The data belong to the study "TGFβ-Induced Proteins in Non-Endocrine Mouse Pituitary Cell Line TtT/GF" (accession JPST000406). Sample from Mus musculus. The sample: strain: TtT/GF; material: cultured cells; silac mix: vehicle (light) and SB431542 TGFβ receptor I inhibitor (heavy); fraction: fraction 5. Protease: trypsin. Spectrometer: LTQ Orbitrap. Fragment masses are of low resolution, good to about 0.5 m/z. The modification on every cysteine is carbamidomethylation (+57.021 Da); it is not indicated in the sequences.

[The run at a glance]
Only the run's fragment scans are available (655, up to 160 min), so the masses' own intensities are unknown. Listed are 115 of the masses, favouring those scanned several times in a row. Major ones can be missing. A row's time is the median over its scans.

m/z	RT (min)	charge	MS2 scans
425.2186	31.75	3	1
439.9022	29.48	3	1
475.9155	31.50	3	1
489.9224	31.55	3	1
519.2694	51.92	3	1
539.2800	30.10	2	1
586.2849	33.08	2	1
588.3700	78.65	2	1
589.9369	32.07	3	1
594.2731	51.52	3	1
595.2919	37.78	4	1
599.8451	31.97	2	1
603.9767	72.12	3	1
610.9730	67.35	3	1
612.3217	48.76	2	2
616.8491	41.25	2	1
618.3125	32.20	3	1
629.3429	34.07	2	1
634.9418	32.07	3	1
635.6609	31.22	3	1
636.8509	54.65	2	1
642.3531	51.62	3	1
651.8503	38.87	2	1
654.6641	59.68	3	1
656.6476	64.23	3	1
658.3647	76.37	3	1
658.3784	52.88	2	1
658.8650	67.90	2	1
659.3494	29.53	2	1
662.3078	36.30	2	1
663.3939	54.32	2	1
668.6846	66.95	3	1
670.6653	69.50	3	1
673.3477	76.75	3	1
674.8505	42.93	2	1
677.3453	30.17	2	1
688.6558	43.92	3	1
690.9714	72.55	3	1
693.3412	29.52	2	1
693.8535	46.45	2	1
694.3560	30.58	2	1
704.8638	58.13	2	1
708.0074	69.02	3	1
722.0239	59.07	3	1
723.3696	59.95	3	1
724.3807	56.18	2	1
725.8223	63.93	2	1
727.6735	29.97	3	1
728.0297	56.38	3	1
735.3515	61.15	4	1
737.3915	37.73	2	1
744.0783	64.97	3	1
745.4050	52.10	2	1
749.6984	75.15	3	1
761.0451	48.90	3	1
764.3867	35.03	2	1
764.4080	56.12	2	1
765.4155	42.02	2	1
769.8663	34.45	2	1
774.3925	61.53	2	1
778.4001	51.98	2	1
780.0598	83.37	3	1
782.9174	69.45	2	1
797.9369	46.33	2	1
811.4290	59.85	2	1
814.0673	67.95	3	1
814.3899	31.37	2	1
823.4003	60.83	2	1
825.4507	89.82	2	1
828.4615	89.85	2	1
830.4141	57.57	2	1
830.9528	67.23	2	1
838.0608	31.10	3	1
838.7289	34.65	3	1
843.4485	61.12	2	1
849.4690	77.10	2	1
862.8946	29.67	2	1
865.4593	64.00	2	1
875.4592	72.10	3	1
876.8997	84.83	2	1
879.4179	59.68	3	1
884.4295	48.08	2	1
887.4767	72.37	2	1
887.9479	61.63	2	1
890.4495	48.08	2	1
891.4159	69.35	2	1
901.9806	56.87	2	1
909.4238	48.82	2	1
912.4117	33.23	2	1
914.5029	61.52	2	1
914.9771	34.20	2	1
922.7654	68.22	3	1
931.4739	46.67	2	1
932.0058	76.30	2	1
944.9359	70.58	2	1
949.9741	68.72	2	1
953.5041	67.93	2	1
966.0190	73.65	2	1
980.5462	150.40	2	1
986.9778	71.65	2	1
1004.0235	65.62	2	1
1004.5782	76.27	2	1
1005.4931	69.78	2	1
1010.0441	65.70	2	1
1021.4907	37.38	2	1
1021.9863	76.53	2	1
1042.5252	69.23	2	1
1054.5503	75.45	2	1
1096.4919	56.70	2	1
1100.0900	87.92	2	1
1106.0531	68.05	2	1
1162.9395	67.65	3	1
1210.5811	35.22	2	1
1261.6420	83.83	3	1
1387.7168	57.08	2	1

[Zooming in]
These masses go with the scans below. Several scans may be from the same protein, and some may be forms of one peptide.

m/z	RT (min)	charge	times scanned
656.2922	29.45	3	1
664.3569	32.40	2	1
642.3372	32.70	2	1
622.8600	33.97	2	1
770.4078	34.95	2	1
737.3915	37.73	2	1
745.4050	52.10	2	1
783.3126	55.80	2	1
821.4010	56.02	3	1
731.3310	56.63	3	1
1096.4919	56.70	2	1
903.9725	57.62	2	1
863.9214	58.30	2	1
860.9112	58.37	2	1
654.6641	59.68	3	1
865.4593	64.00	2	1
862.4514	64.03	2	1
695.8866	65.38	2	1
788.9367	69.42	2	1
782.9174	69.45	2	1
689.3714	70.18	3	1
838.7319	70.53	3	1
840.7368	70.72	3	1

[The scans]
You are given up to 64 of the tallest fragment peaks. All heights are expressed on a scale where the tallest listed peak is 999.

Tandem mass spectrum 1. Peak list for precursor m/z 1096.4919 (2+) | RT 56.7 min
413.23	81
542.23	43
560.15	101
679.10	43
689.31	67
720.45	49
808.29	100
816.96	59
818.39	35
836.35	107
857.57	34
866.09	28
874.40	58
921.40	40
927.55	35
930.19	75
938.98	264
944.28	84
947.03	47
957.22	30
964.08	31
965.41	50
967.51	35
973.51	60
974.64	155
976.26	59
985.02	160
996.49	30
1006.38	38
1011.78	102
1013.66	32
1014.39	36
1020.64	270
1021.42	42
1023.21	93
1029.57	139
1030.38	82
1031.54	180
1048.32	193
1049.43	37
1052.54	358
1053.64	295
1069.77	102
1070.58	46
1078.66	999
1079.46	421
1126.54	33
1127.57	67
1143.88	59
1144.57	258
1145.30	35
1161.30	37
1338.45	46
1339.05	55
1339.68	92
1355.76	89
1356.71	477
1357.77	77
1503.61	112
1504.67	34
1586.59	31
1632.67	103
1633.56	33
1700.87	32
Peptide: FPAEDEFPDLSSHNNHMAK[+6.0201], very high
Source protein: Creatine kinase B-type (Ckb, Q04447)
Fragment ions: 542.23 [b5-H2O], 560.15 [b5], 689.31 [b6], 720.45 [y6], 808.29 [a7], 816.96 [y14^2+], 818.39 [b7-H2O], 836.35 [b7], 857.57 [y7], 874.40 [y15^2+], 938.98 [y16^2+], 944.28 [y8], 974.64 [y17^2+], 985.02 [b17^2+], 1020.64 [b18^2+], 1023.21 [y18^2+], 1031.54 [y9], 1048.32 [b9], 1049.43 [b9 iso1], 1126.54 [y10-H2O], 1127.57 [y10-NH3], 1144.57 [y10], 1161.30 [b10], 1338.45 [y12-H2O], 1339.68 [y12-NH3], 1356.71 [y12], 1357.77 [y12 iso1], 1503.61 [y13], 1504.67 [y13 iso1], 1586.59 [b14], 1632.67 [y14], 1633.56 [y14 iso1], 1700.87 [b15]

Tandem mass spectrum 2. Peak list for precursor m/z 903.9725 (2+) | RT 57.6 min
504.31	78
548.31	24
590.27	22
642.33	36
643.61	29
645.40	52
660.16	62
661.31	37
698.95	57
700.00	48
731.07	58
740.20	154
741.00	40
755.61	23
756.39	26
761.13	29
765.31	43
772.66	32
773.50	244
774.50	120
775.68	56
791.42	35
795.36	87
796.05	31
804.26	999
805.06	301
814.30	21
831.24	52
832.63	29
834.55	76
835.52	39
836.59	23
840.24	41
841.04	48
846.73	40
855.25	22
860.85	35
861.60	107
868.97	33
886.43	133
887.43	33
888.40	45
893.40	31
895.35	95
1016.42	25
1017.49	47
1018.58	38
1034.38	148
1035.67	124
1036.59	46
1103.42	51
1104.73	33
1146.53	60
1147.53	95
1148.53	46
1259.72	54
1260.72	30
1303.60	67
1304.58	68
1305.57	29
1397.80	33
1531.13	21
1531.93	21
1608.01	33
Peptide: TVPLHLEEDIRPEMK, very high
Source protein: Acyl-CoA desaturase 1 (Scd1, P13516)
Fragment ions: 504.31 [y4], 548.31 [b5], 642.33 [y5-H2O], 660.16 [y5], 698.95 [y11^2+], 773.50 [y6], 774.50 [y6 iso1], 795.36 [y13-H2O^2+ or y13-NH3^2+], 804.26 [y13^2+], 888.40 [y7], 1016.42 [b9-H2O], 1017.49 [y8], 1018.58 [y8 iso1], 1034.38 [b9], 1146.53 [y9], 1147.53 [b10], 1148.53 [b10 iso1], 1259.72 [y10], 1260.72 [y10 iso1], 1303.60 [b11], 1304.58 [b11 iso1]

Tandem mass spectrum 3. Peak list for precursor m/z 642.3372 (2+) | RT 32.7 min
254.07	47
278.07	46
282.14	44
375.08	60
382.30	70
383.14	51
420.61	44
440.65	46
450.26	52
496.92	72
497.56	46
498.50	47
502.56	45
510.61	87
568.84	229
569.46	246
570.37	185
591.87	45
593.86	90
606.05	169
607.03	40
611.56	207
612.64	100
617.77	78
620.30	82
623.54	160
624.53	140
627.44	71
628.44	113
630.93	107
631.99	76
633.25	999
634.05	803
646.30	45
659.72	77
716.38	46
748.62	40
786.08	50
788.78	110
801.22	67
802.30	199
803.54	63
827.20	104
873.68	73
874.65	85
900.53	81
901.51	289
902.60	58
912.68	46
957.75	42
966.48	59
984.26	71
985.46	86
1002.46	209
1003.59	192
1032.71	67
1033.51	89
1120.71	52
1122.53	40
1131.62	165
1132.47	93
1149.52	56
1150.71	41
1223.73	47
Peptide: R[+6.0201]FEAEYVTEK[+6.0201], very high
Source protein: Motile sperm domain-containing protein 2 (Mospd2, Q9CWP6)
Fragment ions: 627.44 [y5-H2O], 628.44 [y5-NH3], 633.25 [parent-H2O^2+], 802.30 [b6], 901.51 [b7], 902.60 [b7 iso1], 985.46 [b8-NH3], 1002.46 [b8], 1131.62 [b9], 1132.47 [b9 iso1]

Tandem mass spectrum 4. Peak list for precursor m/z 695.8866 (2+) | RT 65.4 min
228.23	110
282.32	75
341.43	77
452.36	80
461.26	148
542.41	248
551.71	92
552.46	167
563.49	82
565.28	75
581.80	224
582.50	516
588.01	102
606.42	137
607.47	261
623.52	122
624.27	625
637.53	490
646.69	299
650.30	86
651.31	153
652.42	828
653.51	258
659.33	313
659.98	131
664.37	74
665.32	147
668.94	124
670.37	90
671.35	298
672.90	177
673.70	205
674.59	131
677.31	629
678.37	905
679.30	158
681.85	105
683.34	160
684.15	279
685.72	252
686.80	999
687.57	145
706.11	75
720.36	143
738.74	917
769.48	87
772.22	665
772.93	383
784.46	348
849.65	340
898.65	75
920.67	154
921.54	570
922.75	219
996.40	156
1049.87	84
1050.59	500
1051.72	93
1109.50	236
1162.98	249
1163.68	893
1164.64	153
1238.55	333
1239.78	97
Peptide: VQLEHLEFLEK[+6.0201], very high
Source protein: 1-phosphatidylinositol 4,5-bisphosphate phosphodiesterase (Plcb4, Q91UZ1)
Fragment ions: 228.23 [b2], 282.32 [y2], 341.43 [b3], 452.36 [b4-H2O], 461.26 [y7^2+], 542.41 [y4], 582.50 [y9^2+], 607.47 [b5], 671.35 [y5], 686.80 [parent-H2O^2+], 720.36 [b6], 784.46 [y6], 921.54 [y7], 996.40 [b8], 1050.59 [y8], 1051.72 [y8 iso1], 1109.50 [b9], 1163.68 [y9], 1164.64 [y9 iso1], 1238.55 [b10]

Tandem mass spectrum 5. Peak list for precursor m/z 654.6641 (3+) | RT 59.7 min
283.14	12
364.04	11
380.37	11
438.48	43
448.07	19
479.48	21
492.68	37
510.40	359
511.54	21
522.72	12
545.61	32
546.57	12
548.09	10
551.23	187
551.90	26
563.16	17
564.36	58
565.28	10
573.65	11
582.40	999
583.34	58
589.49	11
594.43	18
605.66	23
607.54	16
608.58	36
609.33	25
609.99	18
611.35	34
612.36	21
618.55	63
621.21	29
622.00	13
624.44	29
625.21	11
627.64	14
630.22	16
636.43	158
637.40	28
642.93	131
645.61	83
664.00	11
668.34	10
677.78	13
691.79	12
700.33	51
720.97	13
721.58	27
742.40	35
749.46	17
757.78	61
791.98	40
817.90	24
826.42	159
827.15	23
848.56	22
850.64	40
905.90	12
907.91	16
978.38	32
Peptide: FYHDWNDK[+6.0201]EIEVLNK[+6.0201], very high
Source protein: Obg-like ATPase 1 (Ola1, Q9CZ30)
Fragment ions: 479.48 [y4], 608.58 [y5], 721.58 [y6], 742.40 [b11^2+], 791.98 [b12^2+], 826.42 [y13^2+], 848.56 [b13^2+], 850.64 [y7], 978.38 [b7]

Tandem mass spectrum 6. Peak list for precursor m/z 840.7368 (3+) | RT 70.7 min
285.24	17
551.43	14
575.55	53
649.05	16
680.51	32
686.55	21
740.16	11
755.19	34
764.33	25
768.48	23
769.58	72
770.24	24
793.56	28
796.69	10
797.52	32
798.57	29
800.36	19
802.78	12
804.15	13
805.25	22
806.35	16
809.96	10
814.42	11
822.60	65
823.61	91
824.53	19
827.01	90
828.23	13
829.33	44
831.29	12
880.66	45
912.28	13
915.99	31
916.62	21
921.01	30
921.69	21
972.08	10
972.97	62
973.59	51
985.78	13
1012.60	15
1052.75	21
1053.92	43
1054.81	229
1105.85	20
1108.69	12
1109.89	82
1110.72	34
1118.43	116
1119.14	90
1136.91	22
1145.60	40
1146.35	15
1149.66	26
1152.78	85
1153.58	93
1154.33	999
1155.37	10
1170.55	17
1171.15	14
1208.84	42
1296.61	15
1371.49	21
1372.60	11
Peptide: NVAQYNANHPDFPMQIEQLER[+6.0201], very high
Source protein: Cytoplasmic dynein 1 heavy chain 1 (Dync1h1, Q9JHU4)
Fragment ions: 575.55 [y9^2+], 680.51 [y5], 686.55 [b12^2+], 755.19 [y12^2+], 793.56 [y6], 823.61 [y13^2+], 880.66 [y14^2+], 915.99 [y15^2+], 921.01 [b16^2+], 921.69 [y7], 972.97 [y16^2+], 1052.75 [y8], 1054.81 [y17^2+], 1109.89 [y18-H2O^2+ or b10], 1118.43 [y18^2+], 1149.66 [y9], 1154.33 [y19^2+]

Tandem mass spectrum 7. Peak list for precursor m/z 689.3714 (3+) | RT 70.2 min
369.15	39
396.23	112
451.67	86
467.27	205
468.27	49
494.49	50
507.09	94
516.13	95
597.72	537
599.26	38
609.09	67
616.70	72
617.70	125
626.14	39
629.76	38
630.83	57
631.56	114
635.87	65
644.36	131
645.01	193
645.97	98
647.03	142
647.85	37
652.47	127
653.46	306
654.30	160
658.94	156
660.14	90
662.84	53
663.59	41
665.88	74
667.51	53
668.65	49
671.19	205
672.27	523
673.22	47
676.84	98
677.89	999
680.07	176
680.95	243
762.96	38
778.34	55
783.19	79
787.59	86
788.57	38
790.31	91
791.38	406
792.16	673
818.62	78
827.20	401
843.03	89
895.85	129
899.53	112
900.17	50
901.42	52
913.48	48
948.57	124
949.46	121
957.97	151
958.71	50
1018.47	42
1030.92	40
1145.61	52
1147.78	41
Peptide: EFHAPLIIDENGVHELVK[+6.0201], very high
Source protein: UDP-N-acetylhexosamine pyrophosphorylase (Uap1, Q91YN5)
Fragment ions: 396.23 [b3-H2O], 467.27 [b4-H2O], 468.27 [b4-H2O iso1], 494.49 [y4], 516.13 [y9^2+], 597.72 [y16^3+], 629.76 [y11^2+], 631.56 [y5 or b11-H2O^2+], 787.59 [y7], 788.57 [y7 iso1], 790.31 [b7-H2O], 791.38 [y14^2+], 827.20 [y15^2+], 895.85 [y16^2+], 901.42 [y8], 948.57 [b17-H2O^2+], 957.97 [b17^2+], 1145.61 [y10]

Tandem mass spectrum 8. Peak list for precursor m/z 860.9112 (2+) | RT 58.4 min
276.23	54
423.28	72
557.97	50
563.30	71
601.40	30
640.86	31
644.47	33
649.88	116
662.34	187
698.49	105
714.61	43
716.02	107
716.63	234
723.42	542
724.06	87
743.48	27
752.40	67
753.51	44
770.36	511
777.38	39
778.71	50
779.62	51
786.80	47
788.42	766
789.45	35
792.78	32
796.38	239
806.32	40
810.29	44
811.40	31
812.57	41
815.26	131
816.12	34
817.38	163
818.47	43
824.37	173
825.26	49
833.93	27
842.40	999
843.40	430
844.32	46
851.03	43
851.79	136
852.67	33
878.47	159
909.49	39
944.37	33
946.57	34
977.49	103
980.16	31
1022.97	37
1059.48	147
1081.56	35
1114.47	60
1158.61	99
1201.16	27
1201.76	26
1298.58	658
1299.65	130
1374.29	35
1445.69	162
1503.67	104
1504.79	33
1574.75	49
Peptide: FQFPSHVTDVSEEAK, very high
Source protein: Serine/threonine-protein kinase MRCK beta (Cdc42bpb, Q7TT50)
Fragment ions: 276.23 [b2], 423.28 [b3], 557.97 [y10^2+], 563.30 [y5], 601.40 [y11^2+], 640.86 [y12-H2O^2+], 649.88 [y12^2+], 662.34 [y6], 723.42 [y13^2+], 777.38 [y7], 851.79 [parent-H2O^2+], 878.47 [y8], 944.37 [b8], 977.49 [y9], 1059.48 [b9], 1114.47 [y10], 1158.61 [b10], 1298.58 [y12], 1299.65 [y12 iso1], 1445.69 [y13], 1503.67 [b13], 1504.79 [b13 iso1], 1574.75 [b14]

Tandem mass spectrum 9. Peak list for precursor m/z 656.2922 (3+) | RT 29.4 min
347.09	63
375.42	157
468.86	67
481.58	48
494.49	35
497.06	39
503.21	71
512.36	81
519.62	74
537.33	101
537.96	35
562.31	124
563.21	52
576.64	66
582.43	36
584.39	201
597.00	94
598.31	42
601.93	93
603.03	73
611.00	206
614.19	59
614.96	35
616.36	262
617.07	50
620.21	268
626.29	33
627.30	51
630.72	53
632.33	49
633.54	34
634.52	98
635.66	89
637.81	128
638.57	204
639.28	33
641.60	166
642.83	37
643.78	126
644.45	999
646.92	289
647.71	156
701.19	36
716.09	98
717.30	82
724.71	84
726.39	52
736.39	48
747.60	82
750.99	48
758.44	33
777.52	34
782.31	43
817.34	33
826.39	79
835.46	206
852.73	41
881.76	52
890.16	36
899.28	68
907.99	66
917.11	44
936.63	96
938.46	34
Peptide: CHAEHTPEEEIDHTGAK[+6.0201], very high
Source protein: Heat shock 70 kDa protein 4L (Hspa4l, P48722)
Fragment ions: 537.33 [b9-H2O^2+], 601.93 [b10-H2O^2+], 611.00 [b10^2+], 616.36 [y11^2+ or y6-H2O], 634.52 [y6], 716.09 [b12-H2O^2+], 736.39 [b6], 747.60 [y7]

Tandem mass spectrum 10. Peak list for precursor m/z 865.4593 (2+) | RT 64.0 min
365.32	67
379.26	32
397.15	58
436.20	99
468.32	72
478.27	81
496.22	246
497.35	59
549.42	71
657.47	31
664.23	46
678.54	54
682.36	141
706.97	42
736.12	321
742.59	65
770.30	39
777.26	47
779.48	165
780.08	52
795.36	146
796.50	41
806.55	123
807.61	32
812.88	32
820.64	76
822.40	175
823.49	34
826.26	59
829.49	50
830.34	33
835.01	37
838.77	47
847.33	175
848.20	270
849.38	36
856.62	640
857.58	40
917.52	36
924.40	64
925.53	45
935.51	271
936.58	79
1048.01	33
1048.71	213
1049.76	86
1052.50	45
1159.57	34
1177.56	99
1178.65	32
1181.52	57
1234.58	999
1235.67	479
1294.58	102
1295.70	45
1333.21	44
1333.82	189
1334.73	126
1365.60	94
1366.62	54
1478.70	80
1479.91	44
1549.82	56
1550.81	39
Peptide: ATSHVGEIEQELALAR[+6.0201], very high
Source protein: CAP-Gly domain-containing linker protein 1 (Clip1, Q922J3)
Fragment ions: 365.32 [y3], 379.26 [b4-H2O], 397.15 [b4], 436.20 [y4], 478.27 [b5-H2O], 496.22 [b5], 497.35 [b5 iso1], 549.42 [y5], 664.23 [b7-H2O], 678.54 [y6], 682.36 [b7], 736.12 [y13^2+], 777.26 [b8-H2O], 779.48 [y14^2+], 795.36 [b8], 796.50 [b8 iso1], 806.55 [y7], 807.61 [y7 iso1], 856.62 [parent-H2O^2+], 917.52 [y8-H2O], 924.40 [b9], 925.53 [b9 iso1], 935.51 [y8], 936.58 [y8 iso1], 1048.71 [y9], 1049.76 [y9 iso1], 1052.50 [b10], 1159.57 [y10-H2O], 1177.56 [y10], 1178.65 [y10 iso1], 1181.52 [b11], 1234.58 [y11], 1235.67 [y11 iso1], 1294.58 [b12], 1295.70 [b12 iso1], 1333.82 [y12], 1334.73 [y12 iso1], 1365.60 [b13], 1366.62 [b13 iso1], 1478.70 [b14], 1549.82 [b15], 1550.81 [b15 iso1]

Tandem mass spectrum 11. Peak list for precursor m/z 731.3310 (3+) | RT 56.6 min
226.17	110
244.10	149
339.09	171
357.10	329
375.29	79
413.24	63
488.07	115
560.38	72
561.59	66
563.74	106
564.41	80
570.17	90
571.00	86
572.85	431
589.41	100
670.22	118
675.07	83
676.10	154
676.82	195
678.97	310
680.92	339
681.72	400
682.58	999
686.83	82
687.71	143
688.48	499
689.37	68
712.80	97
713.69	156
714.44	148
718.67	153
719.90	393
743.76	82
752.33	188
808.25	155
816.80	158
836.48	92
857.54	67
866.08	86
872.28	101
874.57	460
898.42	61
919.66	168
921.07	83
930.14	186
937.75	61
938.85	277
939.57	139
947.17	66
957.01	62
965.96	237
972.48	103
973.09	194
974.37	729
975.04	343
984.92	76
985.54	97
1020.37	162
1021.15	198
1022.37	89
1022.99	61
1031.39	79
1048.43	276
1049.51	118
Same neutral mass as scan 1, in a different charge state and at about the same time. Shared peaks include scan 1's b18^2+, y7, y9, y14^2+, y15^2+, y16^2+, y17^2+ and y18^2+.
Peptide: FPAEDEFPDLSSHNNHMAK[+6.0201], very high
Source protein: Creatine kinase B-type (Ckb, Q04447)
Fragment ions: 560.38 [b5], 572.85 [y10^2+], 678.97 [y12^2+], 680.92 [b18^3+], 682.58 [y18^3+], 752.33 [y13^2+], 816.80 [y14^2+], 836.48 [b7], 857.54 [y7], 874.57 [y15^2+], 919.66 [b16^2+], 938.85 [y16^2+], 974.37 [y17^2+], 984.92 [b17^2+], 1020.37 [b18^2+], 1022.99 [y18^2+], 1031.39 [y9], 1048.43 [b9], 1049.51 [b9 iso1]

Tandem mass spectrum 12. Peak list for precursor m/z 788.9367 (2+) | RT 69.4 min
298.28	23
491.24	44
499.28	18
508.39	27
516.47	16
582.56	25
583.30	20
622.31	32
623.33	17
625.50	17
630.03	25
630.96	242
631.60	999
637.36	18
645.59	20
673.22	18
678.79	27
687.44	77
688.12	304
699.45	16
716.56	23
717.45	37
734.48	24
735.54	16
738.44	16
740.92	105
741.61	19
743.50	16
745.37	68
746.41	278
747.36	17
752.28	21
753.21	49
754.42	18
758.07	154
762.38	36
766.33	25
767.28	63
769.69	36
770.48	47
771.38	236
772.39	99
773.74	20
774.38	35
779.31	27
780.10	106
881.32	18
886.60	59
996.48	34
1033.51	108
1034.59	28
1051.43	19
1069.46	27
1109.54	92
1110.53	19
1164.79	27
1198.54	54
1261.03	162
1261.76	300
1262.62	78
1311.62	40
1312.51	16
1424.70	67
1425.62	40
Peptide: TTLPMFDK[+6.0201]EELLK[+6.0201], very high
Source protein: Branched-chain-amino-acid aminotransferase, cytosolic (Bcat1, P24288)
Fragment ions: 298.28 [b3-H2O], 491.24 [y4-NH3], 508.39 [y4], 631.60 [y10^2+], 637.36 [y5], 688.12 [y11^2+], 771.38 [y6], 772.39 [y6 iso1], 780.10 [parent-H2O^2+], 886.60 [y7], 1033.51 [y8], 1034.59 [y8 iso1], 1069.46 [b9], 1164.79 [y9], 1198.54 [b10], 1261.76 [y10], 1262.62 [y10 iso1], 1311.62 [b11], 1312.51 [b11 iso1], 1424.70 [b12], 1425.62 [b12 iso1]

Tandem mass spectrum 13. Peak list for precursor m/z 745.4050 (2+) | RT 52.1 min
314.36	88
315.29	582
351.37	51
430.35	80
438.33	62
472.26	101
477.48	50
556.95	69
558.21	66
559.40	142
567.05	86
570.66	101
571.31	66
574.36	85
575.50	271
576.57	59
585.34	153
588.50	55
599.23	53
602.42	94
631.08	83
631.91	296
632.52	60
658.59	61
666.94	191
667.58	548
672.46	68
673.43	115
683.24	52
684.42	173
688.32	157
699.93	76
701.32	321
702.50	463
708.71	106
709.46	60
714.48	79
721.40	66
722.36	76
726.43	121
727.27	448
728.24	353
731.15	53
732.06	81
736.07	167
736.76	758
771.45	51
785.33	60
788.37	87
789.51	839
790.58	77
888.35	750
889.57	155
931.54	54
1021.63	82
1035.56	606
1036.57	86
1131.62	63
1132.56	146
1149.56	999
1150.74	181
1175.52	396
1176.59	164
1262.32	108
Peptide: GVAINFVTEEDK[+6.0201]R[+6.0201], very high
Source protein: Eukaryotic initiation factor 4A-II (Eif4a2, P10630)
Fragment ions: 315.29 [y2], 430.35 [y3], 438.33 [b5-NH3], 559.40 [y4], 575.50 [y9^2+], 585.34 [b6-NH3], 602.42 [b6], 631.91 [y10^2+], 667.58 [y11^2+], 683.24 [b7-H2O], 684.42 [b7-NH3], 688.32 [y5], 701.32 [b7], 736.76 [parent-H2O^2+], 771.45 [y6-H2O], 785.33 [b8-NH3], 789.51 [y6], 790.58 [y6 iso1], 888.35 [y7], 931.54 [b9], 1035.56 [y8], 1036.57 [y8 iso1], 1131.62 [y9-H2O], 1132.56 [y9-NH3], 1149.56 [y9], 1150.74 [y9 iso1], 1175.52 [b11], 1176.59 [b11 iso1]

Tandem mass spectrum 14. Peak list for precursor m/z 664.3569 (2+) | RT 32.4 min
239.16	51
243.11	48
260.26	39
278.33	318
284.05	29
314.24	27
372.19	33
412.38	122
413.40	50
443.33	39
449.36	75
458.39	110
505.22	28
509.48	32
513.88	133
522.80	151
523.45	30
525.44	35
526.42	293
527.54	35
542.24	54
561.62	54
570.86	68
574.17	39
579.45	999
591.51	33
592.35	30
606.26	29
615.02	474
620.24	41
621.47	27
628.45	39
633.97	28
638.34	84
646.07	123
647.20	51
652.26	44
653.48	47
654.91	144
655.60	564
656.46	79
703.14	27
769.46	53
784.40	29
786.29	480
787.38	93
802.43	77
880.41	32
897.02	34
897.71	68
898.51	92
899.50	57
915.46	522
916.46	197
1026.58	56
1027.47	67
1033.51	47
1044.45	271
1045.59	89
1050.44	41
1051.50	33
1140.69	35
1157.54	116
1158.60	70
Peptide: VALEEMENK[+6.0201]PR[+6.0201], very high
Source protein: E3 ubiquitin-protein ligase UBR4 (Ubr4, A2AN08)
Fragment ions: 260.26 [y2-H2O], 278.33 [y2], 412.38 [y3], 458.39 [y7^2+], 513.88 [y8-H2O^2+], 522.80 [y8^2+], 526.42 [y4], 527.54 [y4 iso1], 542.24 [b5], 579.45 [y9^2+], 615.02 [y10^2+], 638.34 [y5-NH3], 769.46 [y6-NH3], 784.40 [b7-H2O], 786.29 [y6], 787.38 [y6 iso1], 802.43 [b7], 898.51 [b8-H2O or y7-NH3], 915.46 [y7], 1026.58 [y8-H2O], 1027.47 [y8-NH3], 1033.51 [b9-NH3], 1044.45 [y8], 1045.59 [y8 iso1], 1050.44 [b9], 1051.50 [b9 iso1], 1140.69 [y9-NH3], 1157.54 [y9], 1158.60 [y9 iso1]

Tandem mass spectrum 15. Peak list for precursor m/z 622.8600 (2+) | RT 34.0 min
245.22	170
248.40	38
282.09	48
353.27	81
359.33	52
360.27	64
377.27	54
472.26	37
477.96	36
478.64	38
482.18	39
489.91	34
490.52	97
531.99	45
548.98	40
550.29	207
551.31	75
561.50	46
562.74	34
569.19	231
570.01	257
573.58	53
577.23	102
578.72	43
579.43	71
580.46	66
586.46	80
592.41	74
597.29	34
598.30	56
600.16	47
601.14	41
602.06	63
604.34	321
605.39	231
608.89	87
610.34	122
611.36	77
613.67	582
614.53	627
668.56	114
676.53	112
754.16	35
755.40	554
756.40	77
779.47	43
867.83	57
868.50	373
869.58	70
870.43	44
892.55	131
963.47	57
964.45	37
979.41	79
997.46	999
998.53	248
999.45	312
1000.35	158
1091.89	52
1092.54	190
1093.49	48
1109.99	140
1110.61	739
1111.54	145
Peptide: K[+6.0201]IEISVSEAEK[+6.0201], very high
Source protein: Sorting nexin-4 (Snx4, Q91YJ2)
Fragment ions: 248.40 [b2], 282.09 [y2], 353.27 [y3], 359.33 [b3-H2O], 360.27 [b3-NH3], 377.27 [b3], 472.26 [b4-H2O], 482.18 [y4], 490.52 [b4 or y9-H2O^2+], 569.19 [y5], 577.23 [b5], 613.67 [parent-H2O^2+], 668.56 [y6], 676.53 [b6], 755.40 [y7], 756.40 [y7 iso1], 868.50 [y8], 869.58 [y8 iso1], 892.55 [b8], 963.47 [b9], 964.45 [b9 iso1], 997.46 [y9], 998.53 [y9 iso1], 1092.54 [b10], 1110.61 [y10], 1111.54 [y10 iso1]

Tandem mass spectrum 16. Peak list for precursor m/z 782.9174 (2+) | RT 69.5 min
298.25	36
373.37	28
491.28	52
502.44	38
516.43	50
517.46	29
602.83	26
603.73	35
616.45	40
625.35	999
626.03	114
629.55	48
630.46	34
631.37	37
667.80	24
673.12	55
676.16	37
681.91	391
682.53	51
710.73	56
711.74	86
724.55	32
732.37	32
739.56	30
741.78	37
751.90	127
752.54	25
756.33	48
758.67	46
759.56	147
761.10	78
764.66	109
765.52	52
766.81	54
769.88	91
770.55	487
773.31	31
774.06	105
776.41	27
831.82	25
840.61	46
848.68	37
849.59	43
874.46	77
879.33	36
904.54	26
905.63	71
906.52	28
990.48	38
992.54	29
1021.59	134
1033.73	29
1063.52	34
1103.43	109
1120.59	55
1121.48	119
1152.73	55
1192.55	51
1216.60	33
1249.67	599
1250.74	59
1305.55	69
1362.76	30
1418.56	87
Compared with scan 12, the neutral mass is about 12.04 Da lighter. Moved by the same mass: that scan's y6 to 759.56, y7 to 874.46, y8 to 1021.59, y9 to 1152.73, y10 to 1249.67.
Peptide: TTLPMFDKEELLK, very high
Source protein: Branched-chain-amino-acid aminotransferase, cytosolic (Bcat1, P24288)
Fragment ions: 298.25 [b3-H2O], 373.37 [y3], 502.44 [y4], 516.43 [a5], 625.35 [y10^2+], 631.37 [y5], 681.91 [y11^2+], 732.37 [y12^2+], 759.56 [y6], 774.06 [parent-H2O^2+], 874.46 [y7], 1021.59 [y8], 1063.52 [b9], 1152.73 [y9], 1192.55 [b10], 1249.67 [y10], 1250.74 [y10 iso1], 1305.55 [b11], 1362.76 [y11], 1418.56 [b12]

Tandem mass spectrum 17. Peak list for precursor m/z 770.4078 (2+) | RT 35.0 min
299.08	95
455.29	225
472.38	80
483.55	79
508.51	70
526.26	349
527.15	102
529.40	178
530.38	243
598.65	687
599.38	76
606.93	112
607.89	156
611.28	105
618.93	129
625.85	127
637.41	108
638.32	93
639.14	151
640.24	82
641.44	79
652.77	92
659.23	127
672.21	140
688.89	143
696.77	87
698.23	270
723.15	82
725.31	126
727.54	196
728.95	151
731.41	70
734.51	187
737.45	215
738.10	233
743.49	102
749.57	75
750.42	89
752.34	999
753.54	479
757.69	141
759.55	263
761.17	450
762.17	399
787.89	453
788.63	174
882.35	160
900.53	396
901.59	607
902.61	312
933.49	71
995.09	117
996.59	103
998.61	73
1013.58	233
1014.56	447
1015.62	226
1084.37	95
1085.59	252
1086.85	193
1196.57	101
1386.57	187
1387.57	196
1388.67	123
Peptide: YYQAILEENK[+6.0201]EK[+6.0201], very high
Source protein: Tubulin--tyrosine ligase-like protein 12 (Ttll12, Q3UDE2)
Fragment ions: 299.08 [a2], 455.29 [b3], 526.26 [b4], 527.15 [b4 iso1], 530.38 [y4], 611.28 [a5], 639.14 [b5], 640.24 [b5 iso1], 659.23 [y5], 688.89 [y11^2+], 734.51 [b6-H2O], 752.34 [b6], 753.54 [b6 iso1], 761.17 [parent-H2O^2+], 788.63 [y6], 901.59 [y7], 902.61 [y7 iso1], 996.59 [y8-H2O], 1014.56 [y8], 1015.62 [y8 iso1], 1085.59 [y9], 1196.57 [y10-NH3], 1387.57 [b11], 1388.67 [b11 iso1]

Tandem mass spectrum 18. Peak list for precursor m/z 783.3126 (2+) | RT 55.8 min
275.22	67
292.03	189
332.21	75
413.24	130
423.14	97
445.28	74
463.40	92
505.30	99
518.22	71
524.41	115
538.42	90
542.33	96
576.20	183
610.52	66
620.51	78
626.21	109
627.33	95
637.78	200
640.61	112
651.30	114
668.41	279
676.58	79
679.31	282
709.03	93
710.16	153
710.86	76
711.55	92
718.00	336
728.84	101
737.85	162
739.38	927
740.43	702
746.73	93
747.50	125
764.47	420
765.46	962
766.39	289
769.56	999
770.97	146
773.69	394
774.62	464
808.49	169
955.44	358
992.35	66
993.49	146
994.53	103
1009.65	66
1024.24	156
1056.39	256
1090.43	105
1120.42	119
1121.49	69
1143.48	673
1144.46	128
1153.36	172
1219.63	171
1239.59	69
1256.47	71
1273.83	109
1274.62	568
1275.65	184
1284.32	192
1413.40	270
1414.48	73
Peptide: MCMSTFEHEMEK[+6.0201], very high
Source protein: E3 ubiquitin-protein ligase makorin-2 (Mkrn2, Q9ERV1)
Fragment ions: 292.03 [b2], 413.24 [y3], 423.14 [b3], 542.33 [y4], 637.78 [y10^2+], 679.31 [y5], 718.00 [y11^2+], 774.62 [parent-H2O^2+], 808.49 [y6], 955.44 [y7], 1024.24 [b8], 1056.39 [y8], 1143.48 [y9], 1144.46 [y9 iso1], 1153.36 [b9], 1274.62 [y10], 1275.65 [y10 iso1], 1284.32 [b10], 1413.40 [b11], 1414.48 [b11 iso1]

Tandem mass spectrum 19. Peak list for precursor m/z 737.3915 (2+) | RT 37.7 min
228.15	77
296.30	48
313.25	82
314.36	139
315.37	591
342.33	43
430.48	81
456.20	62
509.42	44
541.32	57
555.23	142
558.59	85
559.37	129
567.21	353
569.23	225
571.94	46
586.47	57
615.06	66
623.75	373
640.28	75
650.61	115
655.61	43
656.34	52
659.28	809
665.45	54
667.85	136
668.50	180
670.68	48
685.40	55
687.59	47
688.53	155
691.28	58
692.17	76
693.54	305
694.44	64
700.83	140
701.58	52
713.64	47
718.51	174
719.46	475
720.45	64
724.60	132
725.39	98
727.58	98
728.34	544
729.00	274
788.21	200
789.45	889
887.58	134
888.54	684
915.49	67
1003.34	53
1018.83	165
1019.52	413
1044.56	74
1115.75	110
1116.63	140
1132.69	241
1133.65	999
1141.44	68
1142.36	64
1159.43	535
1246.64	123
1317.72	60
Peptide: GVAINMVTEEDK[+6.0201]R[+6.0201], very high
Source protein: Eukaryotic initiation factor 4A-I (Eif4a1, P60843)
Fragment ions: 228.15 [b3], 313.25 [a4], 315.37 [y2], 430.48 [y3], 541.32 [y4-H2O], 559.37 [y4], 567.21 [y9^2+], 569.23 [b6-NH3], 586.47 [b6], 623.75 [y10^2+], 650.61 [y11-H2O^2+], 659.28 [y11^2+], 668.50 [b7-NH3], 685.40 [b7], 688.53 [y5], 728.34 [parent-H2O^2+], 789.45 [y6], 887.58 [a9], 888.54 [y7], 915.49 [b9], 1019.52 [y8], 1044.56 [b10], 1115.75 [y9-H2O], 1116.63 [y9-NH3], 1133.65 [y9], 1141.44 [b11-H2O], 1159.43 [b11], 1246.64 [y10], 1317.72 [y11]

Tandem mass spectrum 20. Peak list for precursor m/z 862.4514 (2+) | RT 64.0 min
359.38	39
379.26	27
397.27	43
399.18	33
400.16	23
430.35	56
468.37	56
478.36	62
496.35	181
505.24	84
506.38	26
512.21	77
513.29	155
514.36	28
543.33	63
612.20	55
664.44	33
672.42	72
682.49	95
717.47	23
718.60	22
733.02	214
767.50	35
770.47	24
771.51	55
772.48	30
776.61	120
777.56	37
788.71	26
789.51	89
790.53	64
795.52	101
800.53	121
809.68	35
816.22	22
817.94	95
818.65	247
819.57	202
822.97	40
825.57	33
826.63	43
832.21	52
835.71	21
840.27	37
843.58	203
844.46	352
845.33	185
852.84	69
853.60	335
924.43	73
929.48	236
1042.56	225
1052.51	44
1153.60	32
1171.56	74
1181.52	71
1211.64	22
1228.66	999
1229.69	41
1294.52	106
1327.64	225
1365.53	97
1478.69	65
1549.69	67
Relative to scan 10, the neutral mass is about 6.02 Da lighter. The peaks in common include scan 10's b8, b9, b10, b11, b12, b13, b14 and b15. Moved by the same mass: scan 10's y3 to 359.38, y4 to 430.35, y5 to 543.33, y6 to 672.42, y7 to 800.53.
Peptide: ATSHVGEIEQELALAR, very high
Source protein: CAP-Gly domain-containing linker protein 1 (Clip1, Q922J3)
Fragment ions: 359.38 [y3], 379.26 [b4-H2O], 397.27 [b4], 430.35 [y4], 468.37 [a5], 478.36 [b5-H2O], 496.35 [b5], 543.33 [y5], 672.42 [y6], 682.49 [b7], 733.02 [y13^2+], 776.61 [y14^2+], 795.52 [b8], 800.53 [y7], 817.94 [y15-H2O^2+], 853.60 [parent-H2O^2+], 924.43 [b9], 929.48 [y8], 1042.56 [y9], 1052.51 [b10], 1171.56 [y10], 1181.52 [b11], 1211.64 [y11-NH3], 1228.66 [y11], 1229.69 [y11 iso1], 1294.52 [b12], 1327.64 [y12], 1365.53 [b13], 1478.69 [b14], 1549.69 [b15]

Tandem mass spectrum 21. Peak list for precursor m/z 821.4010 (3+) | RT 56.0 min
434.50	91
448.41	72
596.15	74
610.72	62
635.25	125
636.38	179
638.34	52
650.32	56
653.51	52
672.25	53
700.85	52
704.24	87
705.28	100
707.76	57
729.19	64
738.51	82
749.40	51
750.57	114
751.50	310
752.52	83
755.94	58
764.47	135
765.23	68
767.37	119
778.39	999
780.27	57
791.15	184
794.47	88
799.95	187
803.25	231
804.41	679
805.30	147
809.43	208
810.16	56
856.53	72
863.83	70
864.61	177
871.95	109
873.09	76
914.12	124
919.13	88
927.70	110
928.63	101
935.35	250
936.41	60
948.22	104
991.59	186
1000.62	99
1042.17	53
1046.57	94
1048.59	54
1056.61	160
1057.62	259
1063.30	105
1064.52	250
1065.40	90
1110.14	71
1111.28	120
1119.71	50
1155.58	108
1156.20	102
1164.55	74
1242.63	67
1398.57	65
Peptide: YSVLQQHAEADGVEALDSTSHAK[+6.0201], very high
Source protein: Sortilin (Sort1, Q6PHU5)
Fragment ions: 448.41 [y4], 636.38 [y6], 650.32 [b12^2+], 704.24 [y14^2+], 705.28 [y20^3+], 738.51 [y21^3+], 751.50 [y7], 752.52 [y7 iso1], 764.47 [b14^2+], 767.37 [y22^3+], 791.15 [b15-H2O^2+], 799.95 [b15^2+], 864.61 [y8], 914.12 [b17^2+], 927.70 [b8 or y18-H2O^2+], 935.35 [y9], 936.41 [y9 iso1], 991.59 [y19-H2O^2+], 1000.62 [y19^2+], 1046.57 [y10-H2O], 1056.61 [b9], 1064.52 [y10], 1065.40 [y10 iso1], 1111.28 [b21-H2O^2+], 1155.58 [b22^2+], 1242.63 [b11], 1398.57 [b13]

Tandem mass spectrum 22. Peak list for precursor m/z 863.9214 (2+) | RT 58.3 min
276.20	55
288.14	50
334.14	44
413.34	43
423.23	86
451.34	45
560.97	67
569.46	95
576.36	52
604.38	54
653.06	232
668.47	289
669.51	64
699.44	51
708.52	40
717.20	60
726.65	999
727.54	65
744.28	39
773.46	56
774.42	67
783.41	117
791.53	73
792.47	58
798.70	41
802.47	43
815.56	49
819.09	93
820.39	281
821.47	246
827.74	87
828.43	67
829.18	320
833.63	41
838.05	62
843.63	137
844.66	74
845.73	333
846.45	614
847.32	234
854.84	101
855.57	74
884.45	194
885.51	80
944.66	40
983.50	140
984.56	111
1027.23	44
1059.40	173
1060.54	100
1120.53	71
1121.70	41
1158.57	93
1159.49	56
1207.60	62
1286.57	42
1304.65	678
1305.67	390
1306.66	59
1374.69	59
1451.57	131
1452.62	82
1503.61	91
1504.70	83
Compared with scan 8, the neutral mass is about 6.02 Da heavier. Recurring here: scan 8's b2, b3, b8, b9, b10 and b13. Shifted by that mass: scan 8's y5 to 569.46, y6 to 668.47, y7 to 783.41, y8 to 884.45, y9 to 983.50.
Peptide: FQFPSHVTDVSEEAK[+6.0201], very high
Source protein: Serine/threonine-protein kinase MRCK beta (Cdc42bpb, Q7TT50)
Fragment ions: 276.20 [b2], 423.23 [b3], 560.97 [y10^2+], 569.46 [y5], 604.38 [y11^2+], 653.06 [y12^2+], 668.47 [y6], 669.51 [y6 iso1], 726.65 [y13^2+], 744.28 [b6], 783.41 [y7], 843.63 [b7], 844.66 [b7 iso1], 854.84 [parent-H2O^2+], 884.45 [y8], 885.51 [y8 iso1], 944.66 [b8], 983.50 [y9], 984.56 [y9 iso1], 1059.40 [b9], 1060.54 [b9 iso1], 1120.53 [y10], 1121.70 [y10 iso1], 1158.57 [b10], 1159.49 [b10 iso1], 1207.60 [y11], 1286.57 [y12-H2O], 1304.65 [y12], 1305.67 [y12 iso1], 1374.69 [b12], 1451.57 [y13], 1452.62 [y13 iso1], 1503.61 [b13], 1504.70 [b13 iso1]

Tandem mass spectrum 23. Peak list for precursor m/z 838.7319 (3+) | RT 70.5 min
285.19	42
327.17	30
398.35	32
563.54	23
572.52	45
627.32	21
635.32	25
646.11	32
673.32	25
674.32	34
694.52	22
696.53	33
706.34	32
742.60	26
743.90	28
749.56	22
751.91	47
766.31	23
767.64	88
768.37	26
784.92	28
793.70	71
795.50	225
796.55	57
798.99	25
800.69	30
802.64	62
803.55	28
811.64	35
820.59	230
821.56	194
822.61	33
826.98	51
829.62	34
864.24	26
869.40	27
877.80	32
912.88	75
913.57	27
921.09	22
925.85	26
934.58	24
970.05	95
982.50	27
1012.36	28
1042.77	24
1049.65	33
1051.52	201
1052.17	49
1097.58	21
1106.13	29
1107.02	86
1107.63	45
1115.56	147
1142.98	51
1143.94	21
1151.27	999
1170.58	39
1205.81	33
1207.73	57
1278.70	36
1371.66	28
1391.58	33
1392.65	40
Relative to scan 6, this peptide measures about 6.01 Da lighter. Recurring here: that scan's b16^2+. Moved by the same mass, divided by the ion's charge: that scan's y5 to 674.32, y12^2+ to 751.91, y13^2+ to 820.59, y16^2+ to 970.05, y17^2+ to 1051.52.
Peptide: NVAQYNANHPDFPMQIEQLER, very high
Source protein: Cytoplasmic dynein 1 heavy chain 1 (Dync1h1, Q9JHU4)
Fragment ions: 285.19 [b3], 673.32 [b6-NH3], 674.32 [y5], 751.91 [y12^2+], 767.64 [y19^3+], 820.59 [y13^2+], 921.09 [b16^2+], 970.05 [y16^2+], 1012.36 [b9], 1049.65 [b18^2+], 1051.52 [y17^2+], 1106.13 [b19^2+], 1115.56 [y18^2+], 1151.27 [y19^2+], 1170.58 [b20^2+], 1371.66 [b12]

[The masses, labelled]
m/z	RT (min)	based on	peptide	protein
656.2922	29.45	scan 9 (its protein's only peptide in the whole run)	CHAEHTPEEEIDHTGAK[+6.0201]	Hspa4l (rests on one peptide)
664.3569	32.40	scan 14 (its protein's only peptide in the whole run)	VALEEMENK[+6.0201]PR[+6.0201]	Ubr4 (rests on one peptide)
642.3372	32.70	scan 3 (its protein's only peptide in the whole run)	R[+6.0201]FEAEYVTEK[+6.0201]	Mospd2 (rests on one peptide)
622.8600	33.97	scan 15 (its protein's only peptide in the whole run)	K[+6.0201]IEISVSEAEK[+6.0201]	Snx4 (rests on one peptide)
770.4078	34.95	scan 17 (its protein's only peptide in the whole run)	YYQAILEENK[+6.0201]EK[+6.0201]	Ttll12 (rests on one peptide)
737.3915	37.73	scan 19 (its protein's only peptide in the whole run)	GVAINMVTEEDK[+6.0201]R[+6.0201]	Eif4a1 (rests on one peptide)
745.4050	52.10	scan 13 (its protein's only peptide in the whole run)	GVAINFVTEEDK[+6.0201]R[+6.0201]	Eif4a2 (rests on one peptide)
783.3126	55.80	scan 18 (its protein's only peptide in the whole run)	MCMSTFEHEMEK[+6.0201]	Mkrn2 (rests on one peptide)
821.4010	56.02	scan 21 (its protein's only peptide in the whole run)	YSVLQQHAEADGVEALDSTSHAK[+6.0201]	Sort1 (rests on one peptide)
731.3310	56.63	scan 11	FPAEDEFPDLSSHNNHMAK[+6.0201]	Ckb
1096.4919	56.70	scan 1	FPAEDEFPDLSSHNNHMAK[+6.0201]	Ckb
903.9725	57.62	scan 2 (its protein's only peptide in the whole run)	TVPLHLEEDIRPEMK	Scd1 (rests on one peptide)
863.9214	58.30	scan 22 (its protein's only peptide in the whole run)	FQFPSHVTDVSEEAK[+6.0201]	Cdc42bpb (rests on one peptide)
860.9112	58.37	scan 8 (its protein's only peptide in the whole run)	FQFPSHVTDVSEEAK	Cdc42bpb (rests on one peptide)
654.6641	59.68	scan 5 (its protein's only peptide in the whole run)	FYHDWNDK[+6.0201]EIEVLNK[+6.0201]	Ola1 (rests on one peptide)
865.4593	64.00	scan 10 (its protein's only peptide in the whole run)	ATSHVGEIEQELALAR[+6.0201]	Clip1 (rests on one peptide)
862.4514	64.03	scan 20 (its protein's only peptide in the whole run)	ATSHVGEIEQELALAR	Clip1 (rests on one peptide)
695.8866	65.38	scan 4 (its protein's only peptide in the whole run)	VQLEHLEFLEK[+6.0201]	Plcb4 (rests on one peptide)
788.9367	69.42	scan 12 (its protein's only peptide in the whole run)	TTLPMFDK[+6.0201]EELLK[+6.0201]	Bcat1 (rests on one peptide)
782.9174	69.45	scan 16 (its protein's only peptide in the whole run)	TTLPMFDKEELLK	Bcat1 (rests on one peptide)
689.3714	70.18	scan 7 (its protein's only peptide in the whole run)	EFHAPLIIDENGVHELVK[+6.0201]	Uap1 (rests on one peptide)
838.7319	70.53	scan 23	NVAQYNANHPDFPMQIEQLER	Dync1h1
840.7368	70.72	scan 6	NVAQYNANHPDFPMQIEQLER[+6.0201]	Dync1h1